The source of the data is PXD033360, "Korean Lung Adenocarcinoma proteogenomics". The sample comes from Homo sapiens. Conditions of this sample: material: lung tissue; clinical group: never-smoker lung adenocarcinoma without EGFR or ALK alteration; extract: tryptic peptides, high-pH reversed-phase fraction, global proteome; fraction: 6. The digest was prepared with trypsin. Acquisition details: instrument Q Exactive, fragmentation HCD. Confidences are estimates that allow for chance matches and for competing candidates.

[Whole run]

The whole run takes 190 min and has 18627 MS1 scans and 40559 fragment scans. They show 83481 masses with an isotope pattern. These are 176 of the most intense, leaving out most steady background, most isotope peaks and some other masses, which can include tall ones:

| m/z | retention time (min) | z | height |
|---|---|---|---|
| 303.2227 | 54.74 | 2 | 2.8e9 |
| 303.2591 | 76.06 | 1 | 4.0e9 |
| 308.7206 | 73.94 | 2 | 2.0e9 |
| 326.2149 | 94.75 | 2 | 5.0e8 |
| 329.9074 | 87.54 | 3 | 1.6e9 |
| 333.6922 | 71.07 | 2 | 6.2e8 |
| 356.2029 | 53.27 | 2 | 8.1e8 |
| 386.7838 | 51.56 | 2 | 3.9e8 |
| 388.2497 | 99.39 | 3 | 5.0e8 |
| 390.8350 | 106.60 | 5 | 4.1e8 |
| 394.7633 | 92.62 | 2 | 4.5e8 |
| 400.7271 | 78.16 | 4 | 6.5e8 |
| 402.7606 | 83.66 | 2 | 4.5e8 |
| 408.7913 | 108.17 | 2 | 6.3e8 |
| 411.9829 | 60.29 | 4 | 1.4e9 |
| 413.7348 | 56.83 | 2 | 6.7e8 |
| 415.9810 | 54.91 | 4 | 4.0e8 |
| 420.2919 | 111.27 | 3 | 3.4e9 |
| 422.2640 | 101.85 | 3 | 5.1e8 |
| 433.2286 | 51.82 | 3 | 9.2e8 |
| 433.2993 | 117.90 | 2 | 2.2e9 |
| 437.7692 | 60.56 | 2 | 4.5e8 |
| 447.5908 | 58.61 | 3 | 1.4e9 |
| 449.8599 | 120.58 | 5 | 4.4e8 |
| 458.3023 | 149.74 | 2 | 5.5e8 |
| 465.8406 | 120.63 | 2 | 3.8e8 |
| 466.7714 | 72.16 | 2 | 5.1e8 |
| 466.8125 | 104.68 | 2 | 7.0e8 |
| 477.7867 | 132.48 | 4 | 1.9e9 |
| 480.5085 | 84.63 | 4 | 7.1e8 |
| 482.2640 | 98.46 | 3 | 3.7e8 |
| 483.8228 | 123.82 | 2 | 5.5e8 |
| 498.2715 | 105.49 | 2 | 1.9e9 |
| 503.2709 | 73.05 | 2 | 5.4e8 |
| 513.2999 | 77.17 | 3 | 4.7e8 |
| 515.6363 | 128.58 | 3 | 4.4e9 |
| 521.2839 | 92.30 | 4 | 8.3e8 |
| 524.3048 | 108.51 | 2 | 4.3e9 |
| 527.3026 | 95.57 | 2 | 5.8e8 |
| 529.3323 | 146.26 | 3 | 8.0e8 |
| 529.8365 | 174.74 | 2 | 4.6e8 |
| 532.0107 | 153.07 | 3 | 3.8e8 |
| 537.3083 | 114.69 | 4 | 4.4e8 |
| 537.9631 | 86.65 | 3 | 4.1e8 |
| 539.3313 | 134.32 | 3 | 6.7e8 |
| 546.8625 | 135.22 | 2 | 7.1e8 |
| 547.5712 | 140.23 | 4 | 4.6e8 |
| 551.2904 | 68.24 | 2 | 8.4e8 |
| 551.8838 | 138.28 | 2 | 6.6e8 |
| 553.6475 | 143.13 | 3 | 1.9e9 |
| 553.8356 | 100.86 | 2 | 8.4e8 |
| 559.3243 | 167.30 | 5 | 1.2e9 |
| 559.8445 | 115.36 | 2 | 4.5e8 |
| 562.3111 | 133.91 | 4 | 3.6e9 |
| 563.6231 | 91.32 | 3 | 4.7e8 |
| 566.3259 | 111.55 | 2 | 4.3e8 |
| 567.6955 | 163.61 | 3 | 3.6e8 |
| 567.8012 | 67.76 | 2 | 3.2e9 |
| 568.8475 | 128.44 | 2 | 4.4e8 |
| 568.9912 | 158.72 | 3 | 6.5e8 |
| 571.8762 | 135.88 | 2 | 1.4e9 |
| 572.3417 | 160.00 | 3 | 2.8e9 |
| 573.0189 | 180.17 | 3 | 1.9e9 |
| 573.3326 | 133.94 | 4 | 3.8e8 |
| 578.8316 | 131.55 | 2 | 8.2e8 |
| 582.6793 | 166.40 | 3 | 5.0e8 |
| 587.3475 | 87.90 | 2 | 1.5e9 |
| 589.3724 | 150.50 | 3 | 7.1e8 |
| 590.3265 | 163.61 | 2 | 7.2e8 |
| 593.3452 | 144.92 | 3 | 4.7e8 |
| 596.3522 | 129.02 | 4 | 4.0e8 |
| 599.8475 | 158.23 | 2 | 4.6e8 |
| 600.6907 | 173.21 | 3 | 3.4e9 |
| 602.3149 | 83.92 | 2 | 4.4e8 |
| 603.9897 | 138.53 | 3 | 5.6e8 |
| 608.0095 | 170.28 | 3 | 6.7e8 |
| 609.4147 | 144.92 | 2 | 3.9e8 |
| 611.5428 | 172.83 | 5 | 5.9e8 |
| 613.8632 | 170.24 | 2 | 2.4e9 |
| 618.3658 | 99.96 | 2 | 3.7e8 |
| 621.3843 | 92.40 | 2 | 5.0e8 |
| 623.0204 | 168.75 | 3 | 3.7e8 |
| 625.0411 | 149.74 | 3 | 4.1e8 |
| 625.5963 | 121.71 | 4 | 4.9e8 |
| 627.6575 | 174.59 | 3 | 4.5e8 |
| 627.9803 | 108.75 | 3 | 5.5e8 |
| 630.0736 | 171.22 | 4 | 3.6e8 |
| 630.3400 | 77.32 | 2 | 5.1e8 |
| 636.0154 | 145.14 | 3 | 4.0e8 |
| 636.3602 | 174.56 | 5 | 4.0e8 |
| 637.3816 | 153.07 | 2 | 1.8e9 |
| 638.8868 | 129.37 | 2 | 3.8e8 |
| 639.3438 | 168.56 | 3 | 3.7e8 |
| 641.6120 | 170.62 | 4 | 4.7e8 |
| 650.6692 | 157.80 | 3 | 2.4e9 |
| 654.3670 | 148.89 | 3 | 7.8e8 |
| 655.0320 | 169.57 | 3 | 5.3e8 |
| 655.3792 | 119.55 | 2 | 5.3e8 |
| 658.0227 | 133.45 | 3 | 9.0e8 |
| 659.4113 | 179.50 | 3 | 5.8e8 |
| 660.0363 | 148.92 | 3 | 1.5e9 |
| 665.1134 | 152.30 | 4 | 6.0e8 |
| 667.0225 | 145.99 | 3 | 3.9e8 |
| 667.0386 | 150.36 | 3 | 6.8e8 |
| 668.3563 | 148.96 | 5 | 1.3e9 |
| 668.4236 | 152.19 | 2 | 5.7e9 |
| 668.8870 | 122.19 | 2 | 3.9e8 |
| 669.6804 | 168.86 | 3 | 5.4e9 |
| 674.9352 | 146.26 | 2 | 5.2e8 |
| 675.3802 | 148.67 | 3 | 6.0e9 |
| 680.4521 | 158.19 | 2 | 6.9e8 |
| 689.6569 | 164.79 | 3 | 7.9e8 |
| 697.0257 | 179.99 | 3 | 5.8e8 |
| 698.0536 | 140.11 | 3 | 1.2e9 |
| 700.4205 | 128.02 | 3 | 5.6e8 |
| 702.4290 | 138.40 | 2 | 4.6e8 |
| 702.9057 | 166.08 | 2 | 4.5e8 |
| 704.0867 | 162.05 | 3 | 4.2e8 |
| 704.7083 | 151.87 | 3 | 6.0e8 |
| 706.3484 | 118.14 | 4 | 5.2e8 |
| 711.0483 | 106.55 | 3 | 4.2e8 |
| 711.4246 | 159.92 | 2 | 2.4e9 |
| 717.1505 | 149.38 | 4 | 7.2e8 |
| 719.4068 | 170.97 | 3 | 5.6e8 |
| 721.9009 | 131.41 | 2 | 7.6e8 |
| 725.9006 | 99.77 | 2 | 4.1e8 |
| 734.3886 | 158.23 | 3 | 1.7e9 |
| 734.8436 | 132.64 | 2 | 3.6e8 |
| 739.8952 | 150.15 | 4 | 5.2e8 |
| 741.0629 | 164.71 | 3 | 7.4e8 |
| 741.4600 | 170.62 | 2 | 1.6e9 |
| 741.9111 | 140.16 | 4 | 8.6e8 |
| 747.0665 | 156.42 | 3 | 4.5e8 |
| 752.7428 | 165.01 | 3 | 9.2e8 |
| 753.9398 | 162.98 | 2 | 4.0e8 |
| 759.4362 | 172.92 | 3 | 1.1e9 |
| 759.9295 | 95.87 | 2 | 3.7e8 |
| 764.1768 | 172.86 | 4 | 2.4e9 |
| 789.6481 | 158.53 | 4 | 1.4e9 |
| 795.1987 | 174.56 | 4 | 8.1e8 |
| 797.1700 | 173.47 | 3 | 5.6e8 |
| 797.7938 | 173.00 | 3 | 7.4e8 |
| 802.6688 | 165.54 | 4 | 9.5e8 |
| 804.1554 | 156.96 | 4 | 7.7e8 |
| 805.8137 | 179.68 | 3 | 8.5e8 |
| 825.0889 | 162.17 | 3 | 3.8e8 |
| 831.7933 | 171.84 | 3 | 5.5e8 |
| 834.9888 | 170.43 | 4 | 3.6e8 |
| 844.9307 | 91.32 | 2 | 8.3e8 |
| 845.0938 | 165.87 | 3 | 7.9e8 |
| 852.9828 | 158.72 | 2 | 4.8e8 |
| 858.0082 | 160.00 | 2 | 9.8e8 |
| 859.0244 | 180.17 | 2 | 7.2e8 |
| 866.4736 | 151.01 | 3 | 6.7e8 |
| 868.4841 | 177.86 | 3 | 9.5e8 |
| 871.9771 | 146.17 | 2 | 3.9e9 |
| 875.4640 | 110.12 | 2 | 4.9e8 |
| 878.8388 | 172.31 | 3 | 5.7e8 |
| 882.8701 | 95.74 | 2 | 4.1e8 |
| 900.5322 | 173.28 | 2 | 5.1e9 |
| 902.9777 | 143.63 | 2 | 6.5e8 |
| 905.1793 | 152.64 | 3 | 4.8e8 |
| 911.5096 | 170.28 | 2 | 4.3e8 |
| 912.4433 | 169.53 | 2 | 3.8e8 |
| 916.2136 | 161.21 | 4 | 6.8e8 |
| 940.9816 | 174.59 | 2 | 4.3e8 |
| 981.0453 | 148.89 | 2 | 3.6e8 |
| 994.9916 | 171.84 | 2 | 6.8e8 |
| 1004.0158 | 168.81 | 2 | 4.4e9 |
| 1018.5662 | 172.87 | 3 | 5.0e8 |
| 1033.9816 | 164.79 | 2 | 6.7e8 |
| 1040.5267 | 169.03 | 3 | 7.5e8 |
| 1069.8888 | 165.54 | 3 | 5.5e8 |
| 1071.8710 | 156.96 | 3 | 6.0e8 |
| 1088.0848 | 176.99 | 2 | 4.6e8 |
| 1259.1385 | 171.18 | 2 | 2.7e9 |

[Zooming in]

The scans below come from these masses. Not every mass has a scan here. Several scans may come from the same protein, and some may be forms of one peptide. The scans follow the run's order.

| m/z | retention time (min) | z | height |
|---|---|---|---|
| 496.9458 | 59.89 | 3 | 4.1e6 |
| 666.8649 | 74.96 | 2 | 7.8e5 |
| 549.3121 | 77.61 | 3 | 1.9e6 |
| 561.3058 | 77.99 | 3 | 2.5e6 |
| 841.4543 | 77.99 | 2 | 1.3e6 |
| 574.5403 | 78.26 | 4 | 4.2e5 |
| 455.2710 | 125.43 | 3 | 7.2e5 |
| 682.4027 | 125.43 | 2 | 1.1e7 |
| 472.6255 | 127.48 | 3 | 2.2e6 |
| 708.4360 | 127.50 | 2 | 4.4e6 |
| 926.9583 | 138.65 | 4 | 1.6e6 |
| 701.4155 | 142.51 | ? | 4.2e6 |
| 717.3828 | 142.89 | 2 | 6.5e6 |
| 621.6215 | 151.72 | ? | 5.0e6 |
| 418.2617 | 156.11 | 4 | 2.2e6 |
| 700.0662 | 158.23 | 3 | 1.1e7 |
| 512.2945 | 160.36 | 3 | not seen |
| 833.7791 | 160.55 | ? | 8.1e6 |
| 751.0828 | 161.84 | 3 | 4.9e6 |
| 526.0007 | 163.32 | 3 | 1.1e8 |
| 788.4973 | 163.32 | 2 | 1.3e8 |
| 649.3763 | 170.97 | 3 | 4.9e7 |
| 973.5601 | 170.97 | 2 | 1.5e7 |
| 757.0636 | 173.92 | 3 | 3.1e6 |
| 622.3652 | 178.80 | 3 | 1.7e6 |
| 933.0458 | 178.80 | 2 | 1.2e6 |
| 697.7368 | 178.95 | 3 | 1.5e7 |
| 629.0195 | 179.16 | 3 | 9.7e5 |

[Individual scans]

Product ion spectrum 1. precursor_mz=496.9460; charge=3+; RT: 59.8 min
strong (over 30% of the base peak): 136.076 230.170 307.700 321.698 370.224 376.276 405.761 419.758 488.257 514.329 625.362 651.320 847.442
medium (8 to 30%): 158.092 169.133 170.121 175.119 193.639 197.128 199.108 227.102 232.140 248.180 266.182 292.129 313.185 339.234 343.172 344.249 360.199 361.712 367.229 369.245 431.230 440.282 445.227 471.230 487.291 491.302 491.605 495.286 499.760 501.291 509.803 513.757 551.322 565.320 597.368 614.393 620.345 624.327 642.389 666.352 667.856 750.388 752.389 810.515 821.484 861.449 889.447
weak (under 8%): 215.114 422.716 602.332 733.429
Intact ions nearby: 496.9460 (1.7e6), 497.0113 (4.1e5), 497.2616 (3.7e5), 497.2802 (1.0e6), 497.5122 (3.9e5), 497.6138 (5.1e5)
Fragment assignments:
mz,ion
175.12,y1
232.14,y2
360.20,y3
488.26,y4
651.32,y5
750.39,y6
847.44,y7
193.64,b1^2
514.33,b3
642.39,b4
321.70,b4^2
370.22,b5^2
419.76,b6^2
501.29,b7^2
565.32,b8^2
158.09,y1-NH3
215.11,y2-NH3
343.17,y3-NH3
471.23,y4-NH3
440.28,b2-NH3
625.36,b4-NH3
313.19,b4-NH3^2
361.71,b5-NH3^2
821.48,b6-NH3
620.35,b9-H2O^2
614.39,a4
169.13,int(PV-CO)
197.13,int(PV)
292.13,int(YQ)
136.08,immonium Y
230.17,intact tag
Shortlist: {"[+229.1629]-RAGQPVYQQGR": "99%"}
From: [F-actin]-monooxygenase MICAL1 (MICAL1, Q8TDZ2)

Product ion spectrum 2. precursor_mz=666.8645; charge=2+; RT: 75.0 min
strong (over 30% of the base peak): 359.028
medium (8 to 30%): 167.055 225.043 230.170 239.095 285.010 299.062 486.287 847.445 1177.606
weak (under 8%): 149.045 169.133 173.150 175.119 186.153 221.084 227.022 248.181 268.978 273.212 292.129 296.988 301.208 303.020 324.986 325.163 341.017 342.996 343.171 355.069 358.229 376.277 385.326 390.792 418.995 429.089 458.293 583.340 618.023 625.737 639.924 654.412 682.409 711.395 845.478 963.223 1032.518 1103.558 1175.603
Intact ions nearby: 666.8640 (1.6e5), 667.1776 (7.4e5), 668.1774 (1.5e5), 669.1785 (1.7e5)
Relative to scan 1, the neutral mass is about 156.10 Da lighter. The peaks in common include scan 1's y1 and y7. Shifted by that mass: scan 1's b3 to 358.23 (b2 here), b4 to 486.29 (b3 here).
Fragment assignments:
mz,ion
175.12,y1
847.45,y7
1032.52,y9
301.21,b1
358.23,b2
486.29,b3
583.34,b4
682.41,b5
845.48,b6
343.17,y3-NH3
273.21,a1
458.29,a3
654.41,a5
230.17,intact tag
Shortlist: {"[+229.1629]-AGQPVYQQGR": "99%"}
From: [F-actin]-monooxygenase MICAL1 (MICAL1, Q8TDZ2)

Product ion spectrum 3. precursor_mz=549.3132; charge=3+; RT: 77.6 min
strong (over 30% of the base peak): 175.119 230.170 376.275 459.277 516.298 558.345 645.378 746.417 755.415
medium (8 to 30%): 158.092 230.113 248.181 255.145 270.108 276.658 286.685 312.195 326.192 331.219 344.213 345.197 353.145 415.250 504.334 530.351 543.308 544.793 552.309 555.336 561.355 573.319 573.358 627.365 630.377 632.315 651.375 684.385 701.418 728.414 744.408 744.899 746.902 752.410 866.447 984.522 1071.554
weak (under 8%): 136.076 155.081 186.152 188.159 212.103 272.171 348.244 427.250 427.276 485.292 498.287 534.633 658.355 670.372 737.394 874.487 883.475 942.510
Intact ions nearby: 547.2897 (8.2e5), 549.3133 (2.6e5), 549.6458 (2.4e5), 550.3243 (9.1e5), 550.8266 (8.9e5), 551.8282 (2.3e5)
Fragment assignments:
mz,ion
175.12,y1
286.69,y4^2
544.79,y9^2
658.36,y11^2
331.22,b1
459.28,b2
558.35,b3
645.38,b4
746.42,b5
874.49,b6
158.09,y1-NH3
427.28,y3-NH3
555.34,y4-NH3
684.39,y5-NH3
755.42,y6-NH3
883.48,y7-NH3
984.52,y8-NH3
1071.55,y9-NH3
627.37,b4-H2O
728.41,b5-H2O
530.35,a3
543.31,precursor-H2O^3
212.10,int(TQ-H2O)
230.11,int(TQ)
230.17,intact tag
Shortlist: {"[+229.1629]-TQVSTQAEQLRR": "99%"}
From: Apolipoprotein A-IV (APOA4, P06727)

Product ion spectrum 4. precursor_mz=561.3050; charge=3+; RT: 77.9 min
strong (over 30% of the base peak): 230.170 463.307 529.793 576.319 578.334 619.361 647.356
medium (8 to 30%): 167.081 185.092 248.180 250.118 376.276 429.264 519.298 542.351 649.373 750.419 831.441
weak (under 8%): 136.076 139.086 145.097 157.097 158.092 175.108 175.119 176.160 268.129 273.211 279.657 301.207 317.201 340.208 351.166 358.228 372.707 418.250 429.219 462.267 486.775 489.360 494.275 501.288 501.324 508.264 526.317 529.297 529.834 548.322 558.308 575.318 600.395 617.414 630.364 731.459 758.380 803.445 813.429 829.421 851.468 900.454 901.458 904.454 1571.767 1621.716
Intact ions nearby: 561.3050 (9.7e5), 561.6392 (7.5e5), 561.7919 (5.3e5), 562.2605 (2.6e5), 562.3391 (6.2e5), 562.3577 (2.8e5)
Fragment assignments:
mz,ion
376.28,y1
463.31,y2
578.33,y3
649.37,y4
750.42,y5
851.47,y6
317.20,b1
418.25,b2
519.30,b3
576.32,b4
647.36,b5
831.44,b7
501.29,b3-H2O
558.31,b4-H2O
813.43,b7-H2O
548.32,a4
619.36,a5
803.45,a7
157.10,int(PS-CO)
167.08,int(PS-H2O)
185.09,int(PS)
230.17,intact tag
Shortlist: {"[+229.1629]-STTGAPSTTADSK[+229.1629]": "99%"}
From: E3 ubiquitin-protein ligase HECTD1 (HECTD1, Q9ULT8)

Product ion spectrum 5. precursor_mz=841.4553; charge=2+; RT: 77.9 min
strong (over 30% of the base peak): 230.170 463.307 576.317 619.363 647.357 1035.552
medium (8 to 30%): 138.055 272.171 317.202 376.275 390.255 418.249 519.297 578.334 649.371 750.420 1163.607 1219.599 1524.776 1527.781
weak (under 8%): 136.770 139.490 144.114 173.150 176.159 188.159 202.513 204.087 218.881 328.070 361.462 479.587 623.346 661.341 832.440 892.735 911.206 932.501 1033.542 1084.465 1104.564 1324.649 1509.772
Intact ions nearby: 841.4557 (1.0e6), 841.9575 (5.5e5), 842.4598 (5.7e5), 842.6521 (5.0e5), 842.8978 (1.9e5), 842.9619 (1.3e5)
The same neutral mass as scan 4, in a different charge state and at about the same time. Shared peaks include scan 4's b3, b4, b5, y1, y2, y3, y4 and y5.
Fragment assignments:
mz,ion
376.28,y1
463.31,y2
578.33,y3
649.37,y4
750.42,y5
1035.55,y8
1163.61,y10
317.20,b1
418.25,b2
519.30,b3
576.32,b4
647.36,b5
1033.54,b9
1104.56,b10
1219.60,b11
390.26,a2
619.36,a5
832.44,precursor-H2O^2
230.17,intact tag
Shortlist: {"[+229.1629]-STTGAPSTTADSK[+229.1629]": "99%"}
From: E3 ubiquitin-protein ligase HECTD1 (HECTD1, Q9ULT8)

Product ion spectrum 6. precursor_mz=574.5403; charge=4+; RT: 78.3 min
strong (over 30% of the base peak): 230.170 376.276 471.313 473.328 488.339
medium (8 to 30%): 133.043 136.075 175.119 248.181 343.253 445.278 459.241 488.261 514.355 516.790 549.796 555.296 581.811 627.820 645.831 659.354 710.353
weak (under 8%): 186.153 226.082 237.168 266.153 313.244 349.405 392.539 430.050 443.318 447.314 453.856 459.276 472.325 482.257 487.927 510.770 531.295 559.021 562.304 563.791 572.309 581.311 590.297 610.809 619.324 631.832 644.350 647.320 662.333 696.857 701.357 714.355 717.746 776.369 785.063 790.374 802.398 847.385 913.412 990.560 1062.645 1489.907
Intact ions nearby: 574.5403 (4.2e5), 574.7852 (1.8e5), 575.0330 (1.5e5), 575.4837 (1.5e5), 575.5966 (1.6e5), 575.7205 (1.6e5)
Fragment assignments:
mz,ion
376.28,y1
473.33,y2
237.17,y2^2
459.28,b4^2
516.79,b5^2
581.31,b6^2
645.83,b7^2
710.35,b8^2
790.37,b9^2
847.39,b10^2
572.31,b6-H2O^2
133.04,immonium C(cam)
230.17,intact tag
Shortlist: {"[+229.1629]-DTNK[+229.1629]DEEEC[+57.0215]NEPK[+229.1629]": "98%"}
From: E3 ubiquitin-protein ligase HECTD1 (HECTD1, Q9ULT8)

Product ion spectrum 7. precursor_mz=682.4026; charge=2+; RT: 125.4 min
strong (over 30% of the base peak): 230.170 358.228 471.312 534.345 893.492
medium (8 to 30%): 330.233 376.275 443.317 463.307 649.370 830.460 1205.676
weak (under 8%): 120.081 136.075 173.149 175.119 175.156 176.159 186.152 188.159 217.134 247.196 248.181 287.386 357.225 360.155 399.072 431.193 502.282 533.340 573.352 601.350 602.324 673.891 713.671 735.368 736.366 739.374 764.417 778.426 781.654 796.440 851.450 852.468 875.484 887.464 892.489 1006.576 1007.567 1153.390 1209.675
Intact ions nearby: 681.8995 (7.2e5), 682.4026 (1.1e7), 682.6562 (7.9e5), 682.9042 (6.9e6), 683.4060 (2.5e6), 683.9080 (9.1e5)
Fragment assignments:
mz,ion
376.28,y1
463.31,y2
534.35,y3
649.37,y4
796.44,y5
893.49,y6
1006.58,y7
358.23,b1
471.31,b2
830.46,b5
778.43,y5-H2O
875.48,y6-H2O
330.23,a1
443.32,a2
673.89,precursor-NH3^2
360.16,int(PFD)
431.19,int(PFDA)
120.08,immonium F
230.17,intact tag
Shortlist: {"[+229.1629]-QIPFDASK[+229.1629]": "99%"}
From: Scinderin (SCIN, Q9Y6U3)
Probable second peptide in the scan: [+229.1629]-SGQVYSFGC[+57.0215]NDEGALGR [z=3] - y1 175.12, b3 502.28, b4 601.35, y6 602.32, b5 764.42, b6 851.45

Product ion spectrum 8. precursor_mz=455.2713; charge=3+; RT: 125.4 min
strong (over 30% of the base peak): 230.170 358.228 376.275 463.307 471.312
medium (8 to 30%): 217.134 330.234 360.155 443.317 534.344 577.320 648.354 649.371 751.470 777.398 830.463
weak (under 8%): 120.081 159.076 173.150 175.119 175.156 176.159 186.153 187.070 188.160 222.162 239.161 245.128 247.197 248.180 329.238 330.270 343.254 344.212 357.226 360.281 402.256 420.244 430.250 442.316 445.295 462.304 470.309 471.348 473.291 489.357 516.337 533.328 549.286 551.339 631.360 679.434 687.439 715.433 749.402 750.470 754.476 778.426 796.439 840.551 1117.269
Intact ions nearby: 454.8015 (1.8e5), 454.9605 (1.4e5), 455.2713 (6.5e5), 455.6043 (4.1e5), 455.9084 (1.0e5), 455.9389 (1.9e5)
Same neutral mass as scan 7, in a different charge state and at about the same time. Shared peaks include scan 7's b1, b2, b5, y1, y2, y3, y4 and y5.
Fragment assignments:
mz,ion
376.28,y1
463.31,y2
534.34,y3
649.37,y4
796.44,y5
358.23,b1
471.31,b2
715.43,b4
830.46,b5
445.30,y2-H2O
516.34,y3-H2O
631.36,y4-H2O
778.43,y5-H2O
551.34,b3-NH3
330.23,a1
443.32,a2
687.44,a4
159.08,int(AS)
187.07,int(DA)
217.13,int(PF-CO)
245.13,int(PF)
360.16,int(PFD)
120.08,immonium F
230.17,intact tag
Shortlist: {"[+229.1629]-QIPFDASK[+229.1629]": "99%"}
From: Scinderin (SCIN, Q9Y6U3)

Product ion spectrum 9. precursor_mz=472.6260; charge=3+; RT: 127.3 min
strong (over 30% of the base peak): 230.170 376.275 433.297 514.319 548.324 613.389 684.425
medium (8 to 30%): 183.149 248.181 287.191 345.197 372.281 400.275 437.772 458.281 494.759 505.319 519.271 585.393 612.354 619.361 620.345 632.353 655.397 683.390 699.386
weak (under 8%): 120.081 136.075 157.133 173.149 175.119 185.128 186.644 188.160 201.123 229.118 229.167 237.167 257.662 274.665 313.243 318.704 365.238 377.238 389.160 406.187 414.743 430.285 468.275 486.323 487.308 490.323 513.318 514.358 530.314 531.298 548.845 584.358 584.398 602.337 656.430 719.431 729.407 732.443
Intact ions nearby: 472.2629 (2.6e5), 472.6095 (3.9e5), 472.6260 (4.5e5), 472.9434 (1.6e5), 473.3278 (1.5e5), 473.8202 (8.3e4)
Fragment assignments:
mz,ion
376.28,y1
732.44,y4
287.19,b1
400.28,b2
514.32,b3
613.39,b4
684.43,b5
487.31,y2-NH3
585.39,y3-H2O
372.28,a2
486.32,a3
656.43,a5
230.17,intact tag
Shortlist: {"[+229.1629]-GLNVAEVQK[+229.1629]": "98%"}
From: Slit homolog 1 protein (SLIT1, O75093)

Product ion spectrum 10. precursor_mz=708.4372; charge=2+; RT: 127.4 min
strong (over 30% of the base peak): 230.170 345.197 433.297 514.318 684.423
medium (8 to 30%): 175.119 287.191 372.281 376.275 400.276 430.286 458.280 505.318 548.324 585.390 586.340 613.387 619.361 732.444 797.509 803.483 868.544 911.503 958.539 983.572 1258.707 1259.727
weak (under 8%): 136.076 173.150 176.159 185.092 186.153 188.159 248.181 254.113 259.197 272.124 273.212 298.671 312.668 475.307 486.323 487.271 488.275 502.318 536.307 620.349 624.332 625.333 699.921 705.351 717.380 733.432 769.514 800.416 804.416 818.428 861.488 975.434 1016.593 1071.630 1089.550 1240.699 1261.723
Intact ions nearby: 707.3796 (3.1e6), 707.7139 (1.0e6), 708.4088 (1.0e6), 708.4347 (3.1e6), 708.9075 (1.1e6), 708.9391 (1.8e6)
Same neutral mass as scan 9, in a different charge state and at about the same time. The peaks in common include that scan's b1, b2, b3, b4, b5, y1 and y4.
Fragment assignments:
mz,ion
376.28,y1
732.44,y4
803.48,y5
1016.59,y7
287.19,b1
400.28,b2
514.32,b3
613.39,b4
684.42,b5
585.39,y3-H2O
259.20,a1
372.28,a2
486.32,a3
699.92,precursor-NH3^2
230.17,intact tag
Shortlist: {"[+229.1629]-GLNVAEVQK[+229.1629]": "98%"}
From: Slit homolog 1 protein (SLIT1, O75093)

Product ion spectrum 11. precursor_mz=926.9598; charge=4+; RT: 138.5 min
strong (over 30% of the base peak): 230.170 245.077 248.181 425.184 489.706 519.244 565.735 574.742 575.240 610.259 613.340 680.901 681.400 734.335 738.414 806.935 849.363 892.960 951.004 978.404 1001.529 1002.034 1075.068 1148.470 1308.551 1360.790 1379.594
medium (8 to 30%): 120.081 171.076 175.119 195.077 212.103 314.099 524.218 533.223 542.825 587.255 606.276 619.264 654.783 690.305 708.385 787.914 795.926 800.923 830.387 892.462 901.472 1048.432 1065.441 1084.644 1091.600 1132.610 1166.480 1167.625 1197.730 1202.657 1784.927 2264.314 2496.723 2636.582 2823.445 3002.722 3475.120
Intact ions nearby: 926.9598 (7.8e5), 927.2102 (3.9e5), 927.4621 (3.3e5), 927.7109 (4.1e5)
Fragment assignments:
mz,ion
175.12,y1
613.34,y5
1084.64,y8
542.83,y8^2
1197.73,y9
1360.79,y10
680.90,y10^2
738.41,y11^2
795.93,y12^2
519.24,b2
606.28,b3
734.34,b4
849.36,b5
978.40,b6
1065.44,b7
1166.48,b8
1308.55,b10
1379.59,b11
1148.47,b8-H2O
120.08,immonium F
230.17,intact tag
681.40,y10^2+i
Shortlist: {"[+229.1629]-EC[+57.0215]SQDESTAAAIFTVQM[+15.9949]DDYLGGK[+229.1629]PVQNR": "90%"}
From: Scinderin (SCIN, Q9Y6U3)

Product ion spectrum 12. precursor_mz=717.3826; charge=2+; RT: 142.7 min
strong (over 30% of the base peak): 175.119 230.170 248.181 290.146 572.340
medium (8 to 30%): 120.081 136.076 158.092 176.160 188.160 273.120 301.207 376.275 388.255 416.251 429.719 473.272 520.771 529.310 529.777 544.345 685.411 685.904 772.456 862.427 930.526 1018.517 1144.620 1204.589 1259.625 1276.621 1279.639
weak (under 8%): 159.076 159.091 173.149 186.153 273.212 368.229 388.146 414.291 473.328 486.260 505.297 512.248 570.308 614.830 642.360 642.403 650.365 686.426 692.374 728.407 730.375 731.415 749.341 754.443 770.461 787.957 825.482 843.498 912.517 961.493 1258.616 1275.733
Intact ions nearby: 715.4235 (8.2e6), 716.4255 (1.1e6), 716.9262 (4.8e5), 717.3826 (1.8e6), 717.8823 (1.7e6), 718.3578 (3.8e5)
Fragment assignments:
mz,ion
175.12,y1
290.15,y2
749.34,y7
862.43,y8
961.49,y9
1018.52,y10
416.25,b1
473.27,b2
572.34,b3
772.46,b5
843.50,b6
930.53,b7
1144.62,b9
158.09,y1-NH3
273.12,y2-NH3
388.15,y3-NH3
754.44,b5-H2O
825.48,b6-H2O
912.52,b7-H2O
388.26,a1
544.35,a3
159.08,int(SA)
159.09,immonium W
230.17,intact tag
Shortlist: {"[+229.1629]-WGVISASVDDR": "99%"}
From: Glutamate--cysteine ligase catalytic subunit (GCLC, P48506)

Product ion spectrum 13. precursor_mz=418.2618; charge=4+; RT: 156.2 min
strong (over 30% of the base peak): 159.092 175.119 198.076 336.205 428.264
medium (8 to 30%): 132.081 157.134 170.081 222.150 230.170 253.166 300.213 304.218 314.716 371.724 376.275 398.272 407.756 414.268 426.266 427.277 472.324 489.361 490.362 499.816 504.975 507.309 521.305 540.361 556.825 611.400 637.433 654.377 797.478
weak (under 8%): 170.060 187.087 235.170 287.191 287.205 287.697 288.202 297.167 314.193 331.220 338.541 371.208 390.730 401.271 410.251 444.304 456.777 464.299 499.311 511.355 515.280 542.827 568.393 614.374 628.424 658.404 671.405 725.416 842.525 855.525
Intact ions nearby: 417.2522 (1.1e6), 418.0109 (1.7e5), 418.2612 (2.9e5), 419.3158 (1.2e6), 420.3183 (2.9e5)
Fragment assignments:
mz,ion
175.12,y1
331.22,y2
444.30,y3
628.42,y5
314.72,y5^2
407.76,y6^2
464.30,y7^2
499.82,y8^2
287.19,b1
222.15,b2^2
671.41,b4
336.21,b4^2
371.72,b5^2
855.53,b6
428.26,b6^2
521.31,b7^2
556.83,b8^2
314.19,y2-NH3
427.28,y3-NH3
540.36,y4-NH3
611.40,y5-NH3
797.48,y6-NH3
426.27,b2-NH3
654.38,b4-NH3
725.42,b5-NH3
371.21,int(ALW)
159.09,immonium W
230.17,intact tag
Shortlist: {"[+229.1629]-GRLDALWALLRR as its M+1 isotope": "99%"}
From: Anthrax toxin receptor 2 (ANTXR2, P58335)

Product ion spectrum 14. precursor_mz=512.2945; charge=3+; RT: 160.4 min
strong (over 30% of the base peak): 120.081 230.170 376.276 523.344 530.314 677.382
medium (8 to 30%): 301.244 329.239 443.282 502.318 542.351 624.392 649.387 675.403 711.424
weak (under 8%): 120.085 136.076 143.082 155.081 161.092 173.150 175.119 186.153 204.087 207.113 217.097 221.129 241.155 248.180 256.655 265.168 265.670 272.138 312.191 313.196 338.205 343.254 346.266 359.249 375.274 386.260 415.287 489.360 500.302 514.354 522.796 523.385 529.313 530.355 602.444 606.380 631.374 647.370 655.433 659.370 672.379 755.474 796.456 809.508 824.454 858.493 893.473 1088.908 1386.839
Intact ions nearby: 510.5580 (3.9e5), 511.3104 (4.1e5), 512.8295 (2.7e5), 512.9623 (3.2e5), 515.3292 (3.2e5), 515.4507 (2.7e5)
Fragment assignments:
mz,ion
376.28,y1
523.34,y2
624.39,y3
711.42,y4
858.49,y5
329.24,b1
443.28,b2
530.31,b3
677.38,b4
824.45,b5
359.25,y1-NH3
606.38,y3-H2O
659.37,b4-H2O
893.47,b6-H2O
301.24,a1
415.29,a2
502.32,a3
649.39,a4
796.46,a5
120.08,immonium F
230.17,intact tag
Shortlist: {"[+229.1629]-VNSFFSTFK[+229.1629]": "99%"}
From: Apolipoprotein A-IV (APOA4, P06727)

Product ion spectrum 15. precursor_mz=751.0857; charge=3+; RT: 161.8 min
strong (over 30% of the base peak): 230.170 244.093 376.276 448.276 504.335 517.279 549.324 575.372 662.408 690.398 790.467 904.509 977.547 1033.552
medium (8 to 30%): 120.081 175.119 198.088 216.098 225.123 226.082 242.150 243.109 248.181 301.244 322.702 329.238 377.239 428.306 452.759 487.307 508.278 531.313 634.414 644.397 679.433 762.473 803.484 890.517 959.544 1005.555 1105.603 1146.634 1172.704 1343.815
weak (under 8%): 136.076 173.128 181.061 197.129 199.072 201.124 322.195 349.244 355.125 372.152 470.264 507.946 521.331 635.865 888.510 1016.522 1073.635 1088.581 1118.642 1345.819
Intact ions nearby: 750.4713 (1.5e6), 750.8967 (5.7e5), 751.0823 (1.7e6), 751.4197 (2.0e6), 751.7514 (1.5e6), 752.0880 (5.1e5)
Fragment assignments:
mz,ion
376.28,y1
504.34,y2
575.37,y3
690.40,y4
803.48,y5
890.52,y6
977.55,y7
1105.60,y8
377.24,b1
448.28,b2
549.32,b3
662.41,b4
790.47,b5
904.51,b6
1033.55,b7
1146.63,b8
487.31,y2-NH3
959.54,y7-H2O
1088.58,y8-NH3
531.31,b3-H2O
644.40,b4-H2O
1016.52,b7-NH3
349.24,a1
521.33,a3
634.41,a4
762.47,a5
1005.56,a7
1118.64,a8
173.13,int(SL-CO)
198.09,int(QS-H2O)
201.12,int(SL)
216.10,int(QS)
226.08,int(NE-H2O)
242.15,int(LQ)
243.11,int(QN)
244.09,int(NE)
372.15,int(QNE)
120.08,immonium F
230.17,intact tag
Shortlist: {"[+229.1629]-FATLQNELQSSLDAQK[+229.1629]": "99%"}
From: Solute carrier family 53 member 1 (XPR1, Q9UBH6)

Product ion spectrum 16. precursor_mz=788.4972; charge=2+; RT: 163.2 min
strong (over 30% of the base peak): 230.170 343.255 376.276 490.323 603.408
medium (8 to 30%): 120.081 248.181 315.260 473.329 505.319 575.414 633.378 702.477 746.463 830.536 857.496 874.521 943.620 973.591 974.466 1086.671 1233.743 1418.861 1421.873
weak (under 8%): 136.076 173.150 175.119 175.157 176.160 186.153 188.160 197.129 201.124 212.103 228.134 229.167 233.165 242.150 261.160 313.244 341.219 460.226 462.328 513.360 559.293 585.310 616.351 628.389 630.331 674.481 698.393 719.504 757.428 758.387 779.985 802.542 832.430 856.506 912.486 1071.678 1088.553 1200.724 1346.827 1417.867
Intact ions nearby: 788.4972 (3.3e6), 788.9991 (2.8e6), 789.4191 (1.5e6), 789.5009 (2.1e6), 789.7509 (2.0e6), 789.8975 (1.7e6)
Fragment assignments:
mz,ion
376.28,y1
505.32,y2
633.38,y3
746.46,y4
874.52,y5
973.59,y6
1086.67,y7
1233.74,y8
343.26,b1
490.32,b2
603.41,b3
702.48,b4
830.54,b5
943.62,b6
1071.68,b7
1200.72,b8
616.35,y3-NH3
856.51,y5-H2O
857.50,y5-NH3
315.26,a1
462.33,a2
575.41,a3
674.48,a4
802.54,a5
779.99,precursor-NH3^2
228.13,int(VQ)
233.17,int(FL-CO)
242.15,int(QL)
261.16,int(FL)
341.22,int(LVQ)
120.08,immonium F
230.17,intact tag
Shortlist: {"[+229.1629]-LFLVQLQEK[+229.1629]": "99%"}
From: Cleavage and polyadenylation specificity factor subunit 5 (NUDT21, O43809)

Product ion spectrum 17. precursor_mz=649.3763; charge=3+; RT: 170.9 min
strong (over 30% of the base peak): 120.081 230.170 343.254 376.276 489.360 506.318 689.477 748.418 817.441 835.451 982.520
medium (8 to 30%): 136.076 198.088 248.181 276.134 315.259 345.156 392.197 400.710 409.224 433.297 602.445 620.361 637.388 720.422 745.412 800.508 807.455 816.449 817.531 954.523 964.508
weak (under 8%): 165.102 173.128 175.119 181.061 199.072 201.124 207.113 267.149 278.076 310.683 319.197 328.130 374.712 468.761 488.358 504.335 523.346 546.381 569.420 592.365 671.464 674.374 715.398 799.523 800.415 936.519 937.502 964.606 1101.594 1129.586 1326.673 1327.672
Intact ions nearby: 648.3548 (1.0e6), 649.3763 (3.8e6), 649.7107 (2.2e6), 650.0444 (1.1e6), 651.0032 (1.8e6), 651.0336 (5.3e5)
Fragment assignments:
mz,ion
376.28,y1
489.36,y2
602.45,y3
689.48,y4
817.53,y5
964.61,y6
343.25,b1
506.32,b2
620.36,b3
748.42,b4
835.45,b5
982.52,b6
1129.59,b7
671.46,y4-H2O
799.52,y5-H2O
800.51,y5-NH3
817.44,b5-H2O
964.51,b6-H2O
1326.67,b9-H2O
315.26,a1
592.37,a3
720.42,a4
807.46,a5
954.52,a6
1101.59,a7
173.13,int(SL-CO)
201.12,int(SL)
276.13,int(FQ)
120.08,immonium F
136.08,immonium Y
230.17,intact tag
1327.67,b9-H2O+i
Shortlist: {"[+229.1629]-IYNQSFFQSLLK[+229.1629]": "99%"}
From: [F-actin]-monooxygenase MICAL1 (MICAL1, Q8TDZ2)

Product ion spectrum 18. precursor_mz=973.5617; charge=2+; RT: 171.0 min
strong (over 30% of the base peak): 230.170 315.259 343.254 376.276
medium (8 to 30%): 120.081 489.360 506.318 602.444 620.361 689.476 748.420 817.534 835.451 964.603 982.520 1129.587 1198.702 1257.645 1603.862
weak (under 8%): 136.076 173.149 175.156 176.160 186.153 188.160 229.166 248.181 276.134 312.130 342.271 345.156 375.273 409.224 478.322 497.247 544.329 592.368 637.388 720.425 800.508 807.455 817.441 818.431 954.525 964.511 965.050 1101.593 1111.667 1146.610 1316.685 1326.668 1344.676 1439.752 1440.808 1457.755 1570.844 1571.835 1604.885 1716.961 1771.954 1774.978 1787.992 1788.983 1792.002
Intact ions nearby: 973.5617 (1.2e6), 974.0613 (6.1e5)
The same neutral mass as scan 17, in a different charge state and at about the same time. Recurring here: scan 17's b6, b7, y1, y2, y3, y4, y5 and y6.
Fragment assignments:
mz,ion
376.28,y1
489.36,y2
602.44,y3
689.48,y4
817.53,y5
964.60,y6
1111.67,y7
1198.70,y8
1440.81,y10
1603.86,y11
343.25,b1
506.32,b2
620.36,b3
748.42,b4
835.45,b5
982.52,b6
1129.59,b7
1257.65,b8
1344.68,b9
1457.76,b10
1570.84,b11
800.51,y5-NH3
817.44,b5-H2O
818.43,b5-NH3
964.51,b6-H2O
1326.67,b9-H2O
1439.75,b10-H2O
315.26,a1
478.32,a2
592.37,a3
720.43,a4
807.46,a5
954.53,a6
1101.59,a7
1316.69,a9
965.05,precursor-NH3^2
276.13,int(FQ)
120.08,immonium F
136.08,immonium Y
230.17,intact tag
1571.84,b11+i
Shortlist: {"[+229.1629]-IYNQSFFQSLLK[+229.1629]": "99%"}
From: [F-actin]-monooxygenase MICAL1 (MICAL1, Q8TDZ2)

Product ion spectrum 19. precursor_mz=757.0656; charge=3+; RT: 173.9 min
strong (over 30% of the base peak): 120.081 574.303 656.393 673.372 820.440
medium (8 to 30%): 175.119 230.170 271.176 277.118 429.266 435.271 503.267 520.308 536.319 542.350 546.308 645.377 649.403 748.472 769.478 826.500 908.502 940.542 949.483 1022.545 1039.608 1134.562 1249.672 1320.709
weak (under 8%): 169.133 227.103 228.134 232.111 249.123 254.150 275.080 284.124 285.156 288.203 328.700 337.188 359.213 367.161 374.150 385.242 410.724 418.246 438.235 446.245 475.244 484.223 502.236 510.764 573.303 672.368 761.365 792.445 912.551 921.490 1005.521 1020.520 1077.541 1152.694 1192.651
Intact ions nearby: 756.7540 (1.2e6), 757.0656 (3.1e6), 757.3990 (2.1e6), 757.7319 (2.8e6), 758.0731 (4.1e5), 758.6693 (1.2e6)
Fragment assignments:
mz,ion
175.12,y1
288.20,y2
435.27,y3
536.32,y4
649.40,y5
748.47,y6
908.50,y7
1022.55,y8
1192.65,y10
1249.67,y11
1320.71,y12
359.21,b1
446.25,b2
503.27,b3
574.30,b4
673.37,b5
820.44,b6
949.48,b7
1020.52,b8
1077.54,b9
1134.56,b10
271.18,y2-NH3
1005.52,y8-NH3
418.25,a2
546.31,a4
645.38,a5
792.45,a6
921.49,a7
228.13,int(LN)
249.12,int(TF)
275.08,int(NC[+57.0215])
277.12,int(FE)
285.16,int(GLN)
374.15,int(NC[+57.0215]V)
120.08,immonium F
230.17,intact tag
Shortlist: {"[+229.1629]-ESGAVFEAGGLNC[+57.0215]VLTFIR": "99%"}
From: E3 ubiquitin-protein ligase HECTD1 (HECTD1, Q9ULT8)

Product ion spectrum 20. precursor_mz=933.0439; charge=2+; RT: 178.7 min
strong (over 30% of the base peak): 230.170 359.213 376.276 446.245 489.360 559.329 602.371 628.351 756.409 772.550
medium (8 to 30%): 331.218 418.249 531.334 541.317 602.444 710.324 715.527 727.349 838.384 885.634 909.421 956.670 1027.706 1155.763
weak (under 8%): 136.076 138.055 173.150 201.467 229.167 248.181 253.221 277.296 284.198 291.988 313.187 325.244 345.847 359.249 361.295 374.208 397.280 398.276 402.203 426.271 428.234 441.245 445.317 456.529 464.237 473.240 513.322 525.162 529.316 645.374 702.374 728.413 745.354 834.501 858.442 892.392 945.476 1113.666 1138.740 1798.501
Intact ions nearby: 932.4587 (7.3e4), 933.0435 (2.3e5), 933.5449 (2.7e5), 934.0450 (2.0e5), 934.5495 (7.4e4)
Fragment assignments:
mz,ion
376.28,y1
489.36,y2
602.44,y3
715.53,y4
772.55,y5
885.63,y6
956.67,y7
1027.71,y8
1155.76,y9
359.21,b1
446.25,b2
559.33,b3
710.32,b4
838.38,b5
909.42,b6
359.25,y1-NH3
1138.74,y9-NH3
645.37,y10-NH3^2
428.23,b2-H2O
541.32,b3-H2O
892.39,b6-NH3
331.22,a1
418.25,a2
531.33,a3
284.20,int(LGL)
313.19,int(AALG)
397.28,int(LGLI)
230.17,intact tag
Shortlist: {"[+229.1629]-ESLC[+47.9847]QAALGLILK[+229.1629]": "90%"}
From: Methylcrotonoyl-CoA carboxylase subunit alpha, mitochondrial (MCCC1, Q96RQ3)

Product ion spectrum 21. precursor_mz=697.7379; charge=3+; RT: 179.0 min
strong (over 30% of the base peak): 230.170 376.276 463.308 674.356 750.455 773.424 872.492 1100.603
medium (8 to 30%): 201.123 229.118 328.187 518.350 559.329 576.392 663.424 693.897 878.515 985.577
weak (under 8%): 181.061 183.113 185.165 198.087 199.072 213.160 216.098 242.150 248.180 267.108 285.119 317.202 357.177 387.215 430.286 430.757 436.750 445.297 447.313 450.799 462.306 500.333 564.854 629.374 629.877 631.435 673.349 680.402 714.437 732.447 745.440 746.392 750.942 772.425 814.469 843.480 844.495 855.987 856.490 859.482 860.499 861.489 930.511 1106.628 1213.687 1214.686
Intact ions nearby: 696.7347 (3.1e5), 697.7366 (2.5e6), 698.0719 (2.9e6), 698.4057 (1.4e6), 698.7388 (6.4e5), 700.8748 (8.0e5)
Fragment assignments:
mz,ion
376.28,y1
463.31,y2
576.39,y3
663.42,y4
750.46,y5
878.52,y6
1106.63,y8
317.20,b1
430.29,b2
559.33,b3
674.36,b4
773.42,b5
872.49,b6
985.58,b7
1100.60,b8
1213.69,b9
445.30,y2-H2O
732.45,y5-H2O
860.50,y6-H2O
861.49,y6-NH3
430.76,y6-H2O^2
844.50,a6
183.11,int(SL-H2O)
185.17,int(VI-CO)
198.09,int(QS-H2O)
201.12,int(SL)
213.16,int(VI)
216.10,int(QS)
229.12,int(ID)
242.15,int(IQ)
328.19,int(VID)
357.18,int(DIQ)
230.17,intact tag
1214.69,b9+i
Shortlist: {"[+229.1629]-SLEDVVIDIQSSLSK[+229.1629]": "99%"}
From: MANSC domain-containing protein 1 (MANSC1, Q9H8J5)

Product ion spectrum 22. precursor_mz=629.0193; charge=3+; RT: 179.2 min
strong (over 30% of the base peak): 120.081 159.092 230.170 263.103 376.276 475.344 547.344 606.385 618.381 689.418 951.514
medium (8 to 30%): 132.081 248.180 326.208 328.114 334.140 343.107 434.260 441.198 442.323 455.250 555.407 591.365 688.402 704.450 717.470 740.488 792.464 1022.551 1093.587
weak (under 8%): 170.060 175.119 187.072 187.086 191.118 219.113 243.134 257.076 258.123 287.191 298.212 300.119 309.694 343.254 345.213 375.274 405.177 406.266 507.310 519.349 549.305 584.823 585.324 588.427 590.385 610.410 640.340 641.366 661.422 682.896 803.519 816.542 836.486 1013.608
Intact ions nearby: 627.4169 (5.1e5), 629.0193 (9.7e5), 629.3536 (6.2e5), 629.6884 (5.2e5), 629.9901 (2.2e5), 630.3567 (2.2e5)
Fragment assignments:
mz,ion
376.28,y1
475.34,y2
606.39,y3
792.46,y4
287.19,b1
434.26,b2
547.34,b3
618.38,b4
689.42,b5
836.49,b6
951.51,b7
1022.55,b8
1093.59,b9
406.27,a2
519.35,a3
590.39,a4
661.42,a5
187.07,int(DA)
191.12,int(AF-CO)
219.11,int(AF)
258.12,int(AW)
263.10,int(FD)
334.14,int(AFD)
405.18,int(AAFD)
120.08,immonium F
159.09,immonium W
230.17,intact tag
Shortlist: {"[+229.1629]-GFLAAFDAAWMVK[+229.1629]": "99%"}
From: [F-actin]-monooxygenase MICAL1 (MICAL1, Q8TDZ2)

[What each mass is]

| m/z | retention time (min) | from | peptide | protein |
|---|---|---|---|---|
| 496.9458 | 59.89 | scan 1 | [+229.1629]-RAGQPVYQQGR | MICAL1 |
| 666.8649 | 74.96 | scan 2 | [+229.1629]-AGQPVYQQGR | MICAL1 |
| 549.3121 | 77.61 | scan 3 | [+229.1629]-TQVSTQAEQLRR | APOA4 |
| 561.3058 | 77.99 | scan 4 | [+229.1629]-STTGAPSTTADSK[+229.1629] | HECTD1 |
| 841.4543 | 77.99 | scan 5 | [+229.1629]-STTGAPSTTADSK[+229.1629] | HECTD1 |
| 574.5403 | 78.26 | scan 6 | [+229.1629]-DTNK[+229.1629]DEEEC[+57.0215]NEPK[+229.1629] | HECTD1 |
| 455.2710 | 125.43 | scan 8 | [+229.1629]-QIPFDASK[+229.1629] | SCIN |
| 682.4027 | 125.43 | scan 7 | [+229.1629]-QIPFDASK[+229.1629] | SCIN |
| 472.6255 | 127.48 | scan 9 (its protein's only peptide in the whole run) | [+229.1629]-GLNVAEVQK[+229.1629] | SLIT1 (rests on one peptide) |
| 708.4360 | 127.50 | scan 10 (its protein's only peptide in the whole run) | [+229.1629]-GLNVAEVQK[+229.1629] | SLIT1 (rests on one peptide) |
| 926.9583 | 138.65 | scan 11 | [+229.1629]-EC[+57.0215]SQDESTAAAIFTVQM[+15.9949]DDYLGGK[+229.1629]PVQNR | SCIN |
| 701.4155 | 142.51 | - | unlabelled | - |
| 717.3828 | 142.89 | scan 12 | [+229.1629]-WGVISASVDDR | GCLC |
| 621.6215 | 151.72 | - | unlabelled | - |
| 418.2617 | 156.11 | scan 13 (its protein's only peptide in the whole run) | [+229.1629]-GRLDALWALLRR as its M+1 isotope | ANTXR2 (rests on one peptide) |
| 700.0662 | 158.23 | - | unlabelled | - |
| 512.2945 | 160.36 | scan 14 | [+229.1629]-VNSFFSTFK[+229.1629] | APOA4 |
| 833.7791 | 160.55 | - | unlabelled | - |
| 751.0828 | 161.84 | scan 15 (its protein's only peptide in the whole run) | [+229.1629]-FATLQNELQSSLDAQK[+229.1629] | XPR1 (rests on one peptide) |
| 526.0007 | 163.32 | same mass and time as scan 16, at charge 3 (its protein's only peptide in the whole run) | [+229.1629]-LFLVQLQEK[+229.1629] | NUDT21 (rests on one peptide) |
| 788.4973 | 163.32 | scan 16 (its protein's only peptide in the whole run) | [+229.1629]-LFLVQLQEK[+229.1629] | NUDT21 (rests on one peptide) |
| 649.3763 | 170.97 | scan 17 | [+229.1629]-IYNQSFFQSLLK[+229.1629] | MICAL1 |
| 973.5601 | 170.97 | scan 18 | [+229.1629]-IYNQSFFQSLLK[+229.1629] | MICAL1 |
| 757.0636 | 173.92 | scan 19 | [+229.1629]-ESGAVFEAGGLNC[+57.0215]VLTFIR | HECTD1 |
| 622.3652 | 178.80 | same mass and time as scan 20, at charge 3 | [+229.1629]-ESLC[+47.9847]QAALGLILK[+229.1629] | MCCC1 |
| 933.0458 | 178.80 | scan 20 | [+229.1629]-ESLC[+47.9847]QAALGLILK[+229.1629] | MCCC1 |
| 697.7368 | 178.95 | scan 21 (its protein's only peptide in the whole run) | [+229.1629]-SLEDVVIDIQSSLSK[+229.1629] | MANSC1 (rests on one peptide) |
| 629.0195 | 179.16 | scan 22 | [+229.1629]-GFLAAFDAAWMVK[+229.1629] | MICAL1 |

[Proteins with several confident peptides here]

- Scans 1, 2, 17, 18 and 22: 4 peptides of [F-actin]-monooxygenase MICAL1 (MICAL1, Q8TDZ2). These scans cover residues 70-80, 264-275 and 409-421 of its 1067 residues.
- Scans 3 and 14: 2 peptides of Apolipoprotein A-IV (APOA4, P06727). These scans cover residues 144-155 and 351-359 of its 396 residues.
- Scans 4, 5, 6 and 19: 3 peptides of E3 ubiquitin-protein ligase HECTD1 (HECTD1, Q9ULT8). These scans cover residues 134-152, 259-271 and 499-511 of its 2610 residues.
- Scans 7, 8 and 11: 2 peptides of Scinderin (SCIN, Q9Y6U3). These scans cover residues 69-97 and 370-377 of its 715 residues.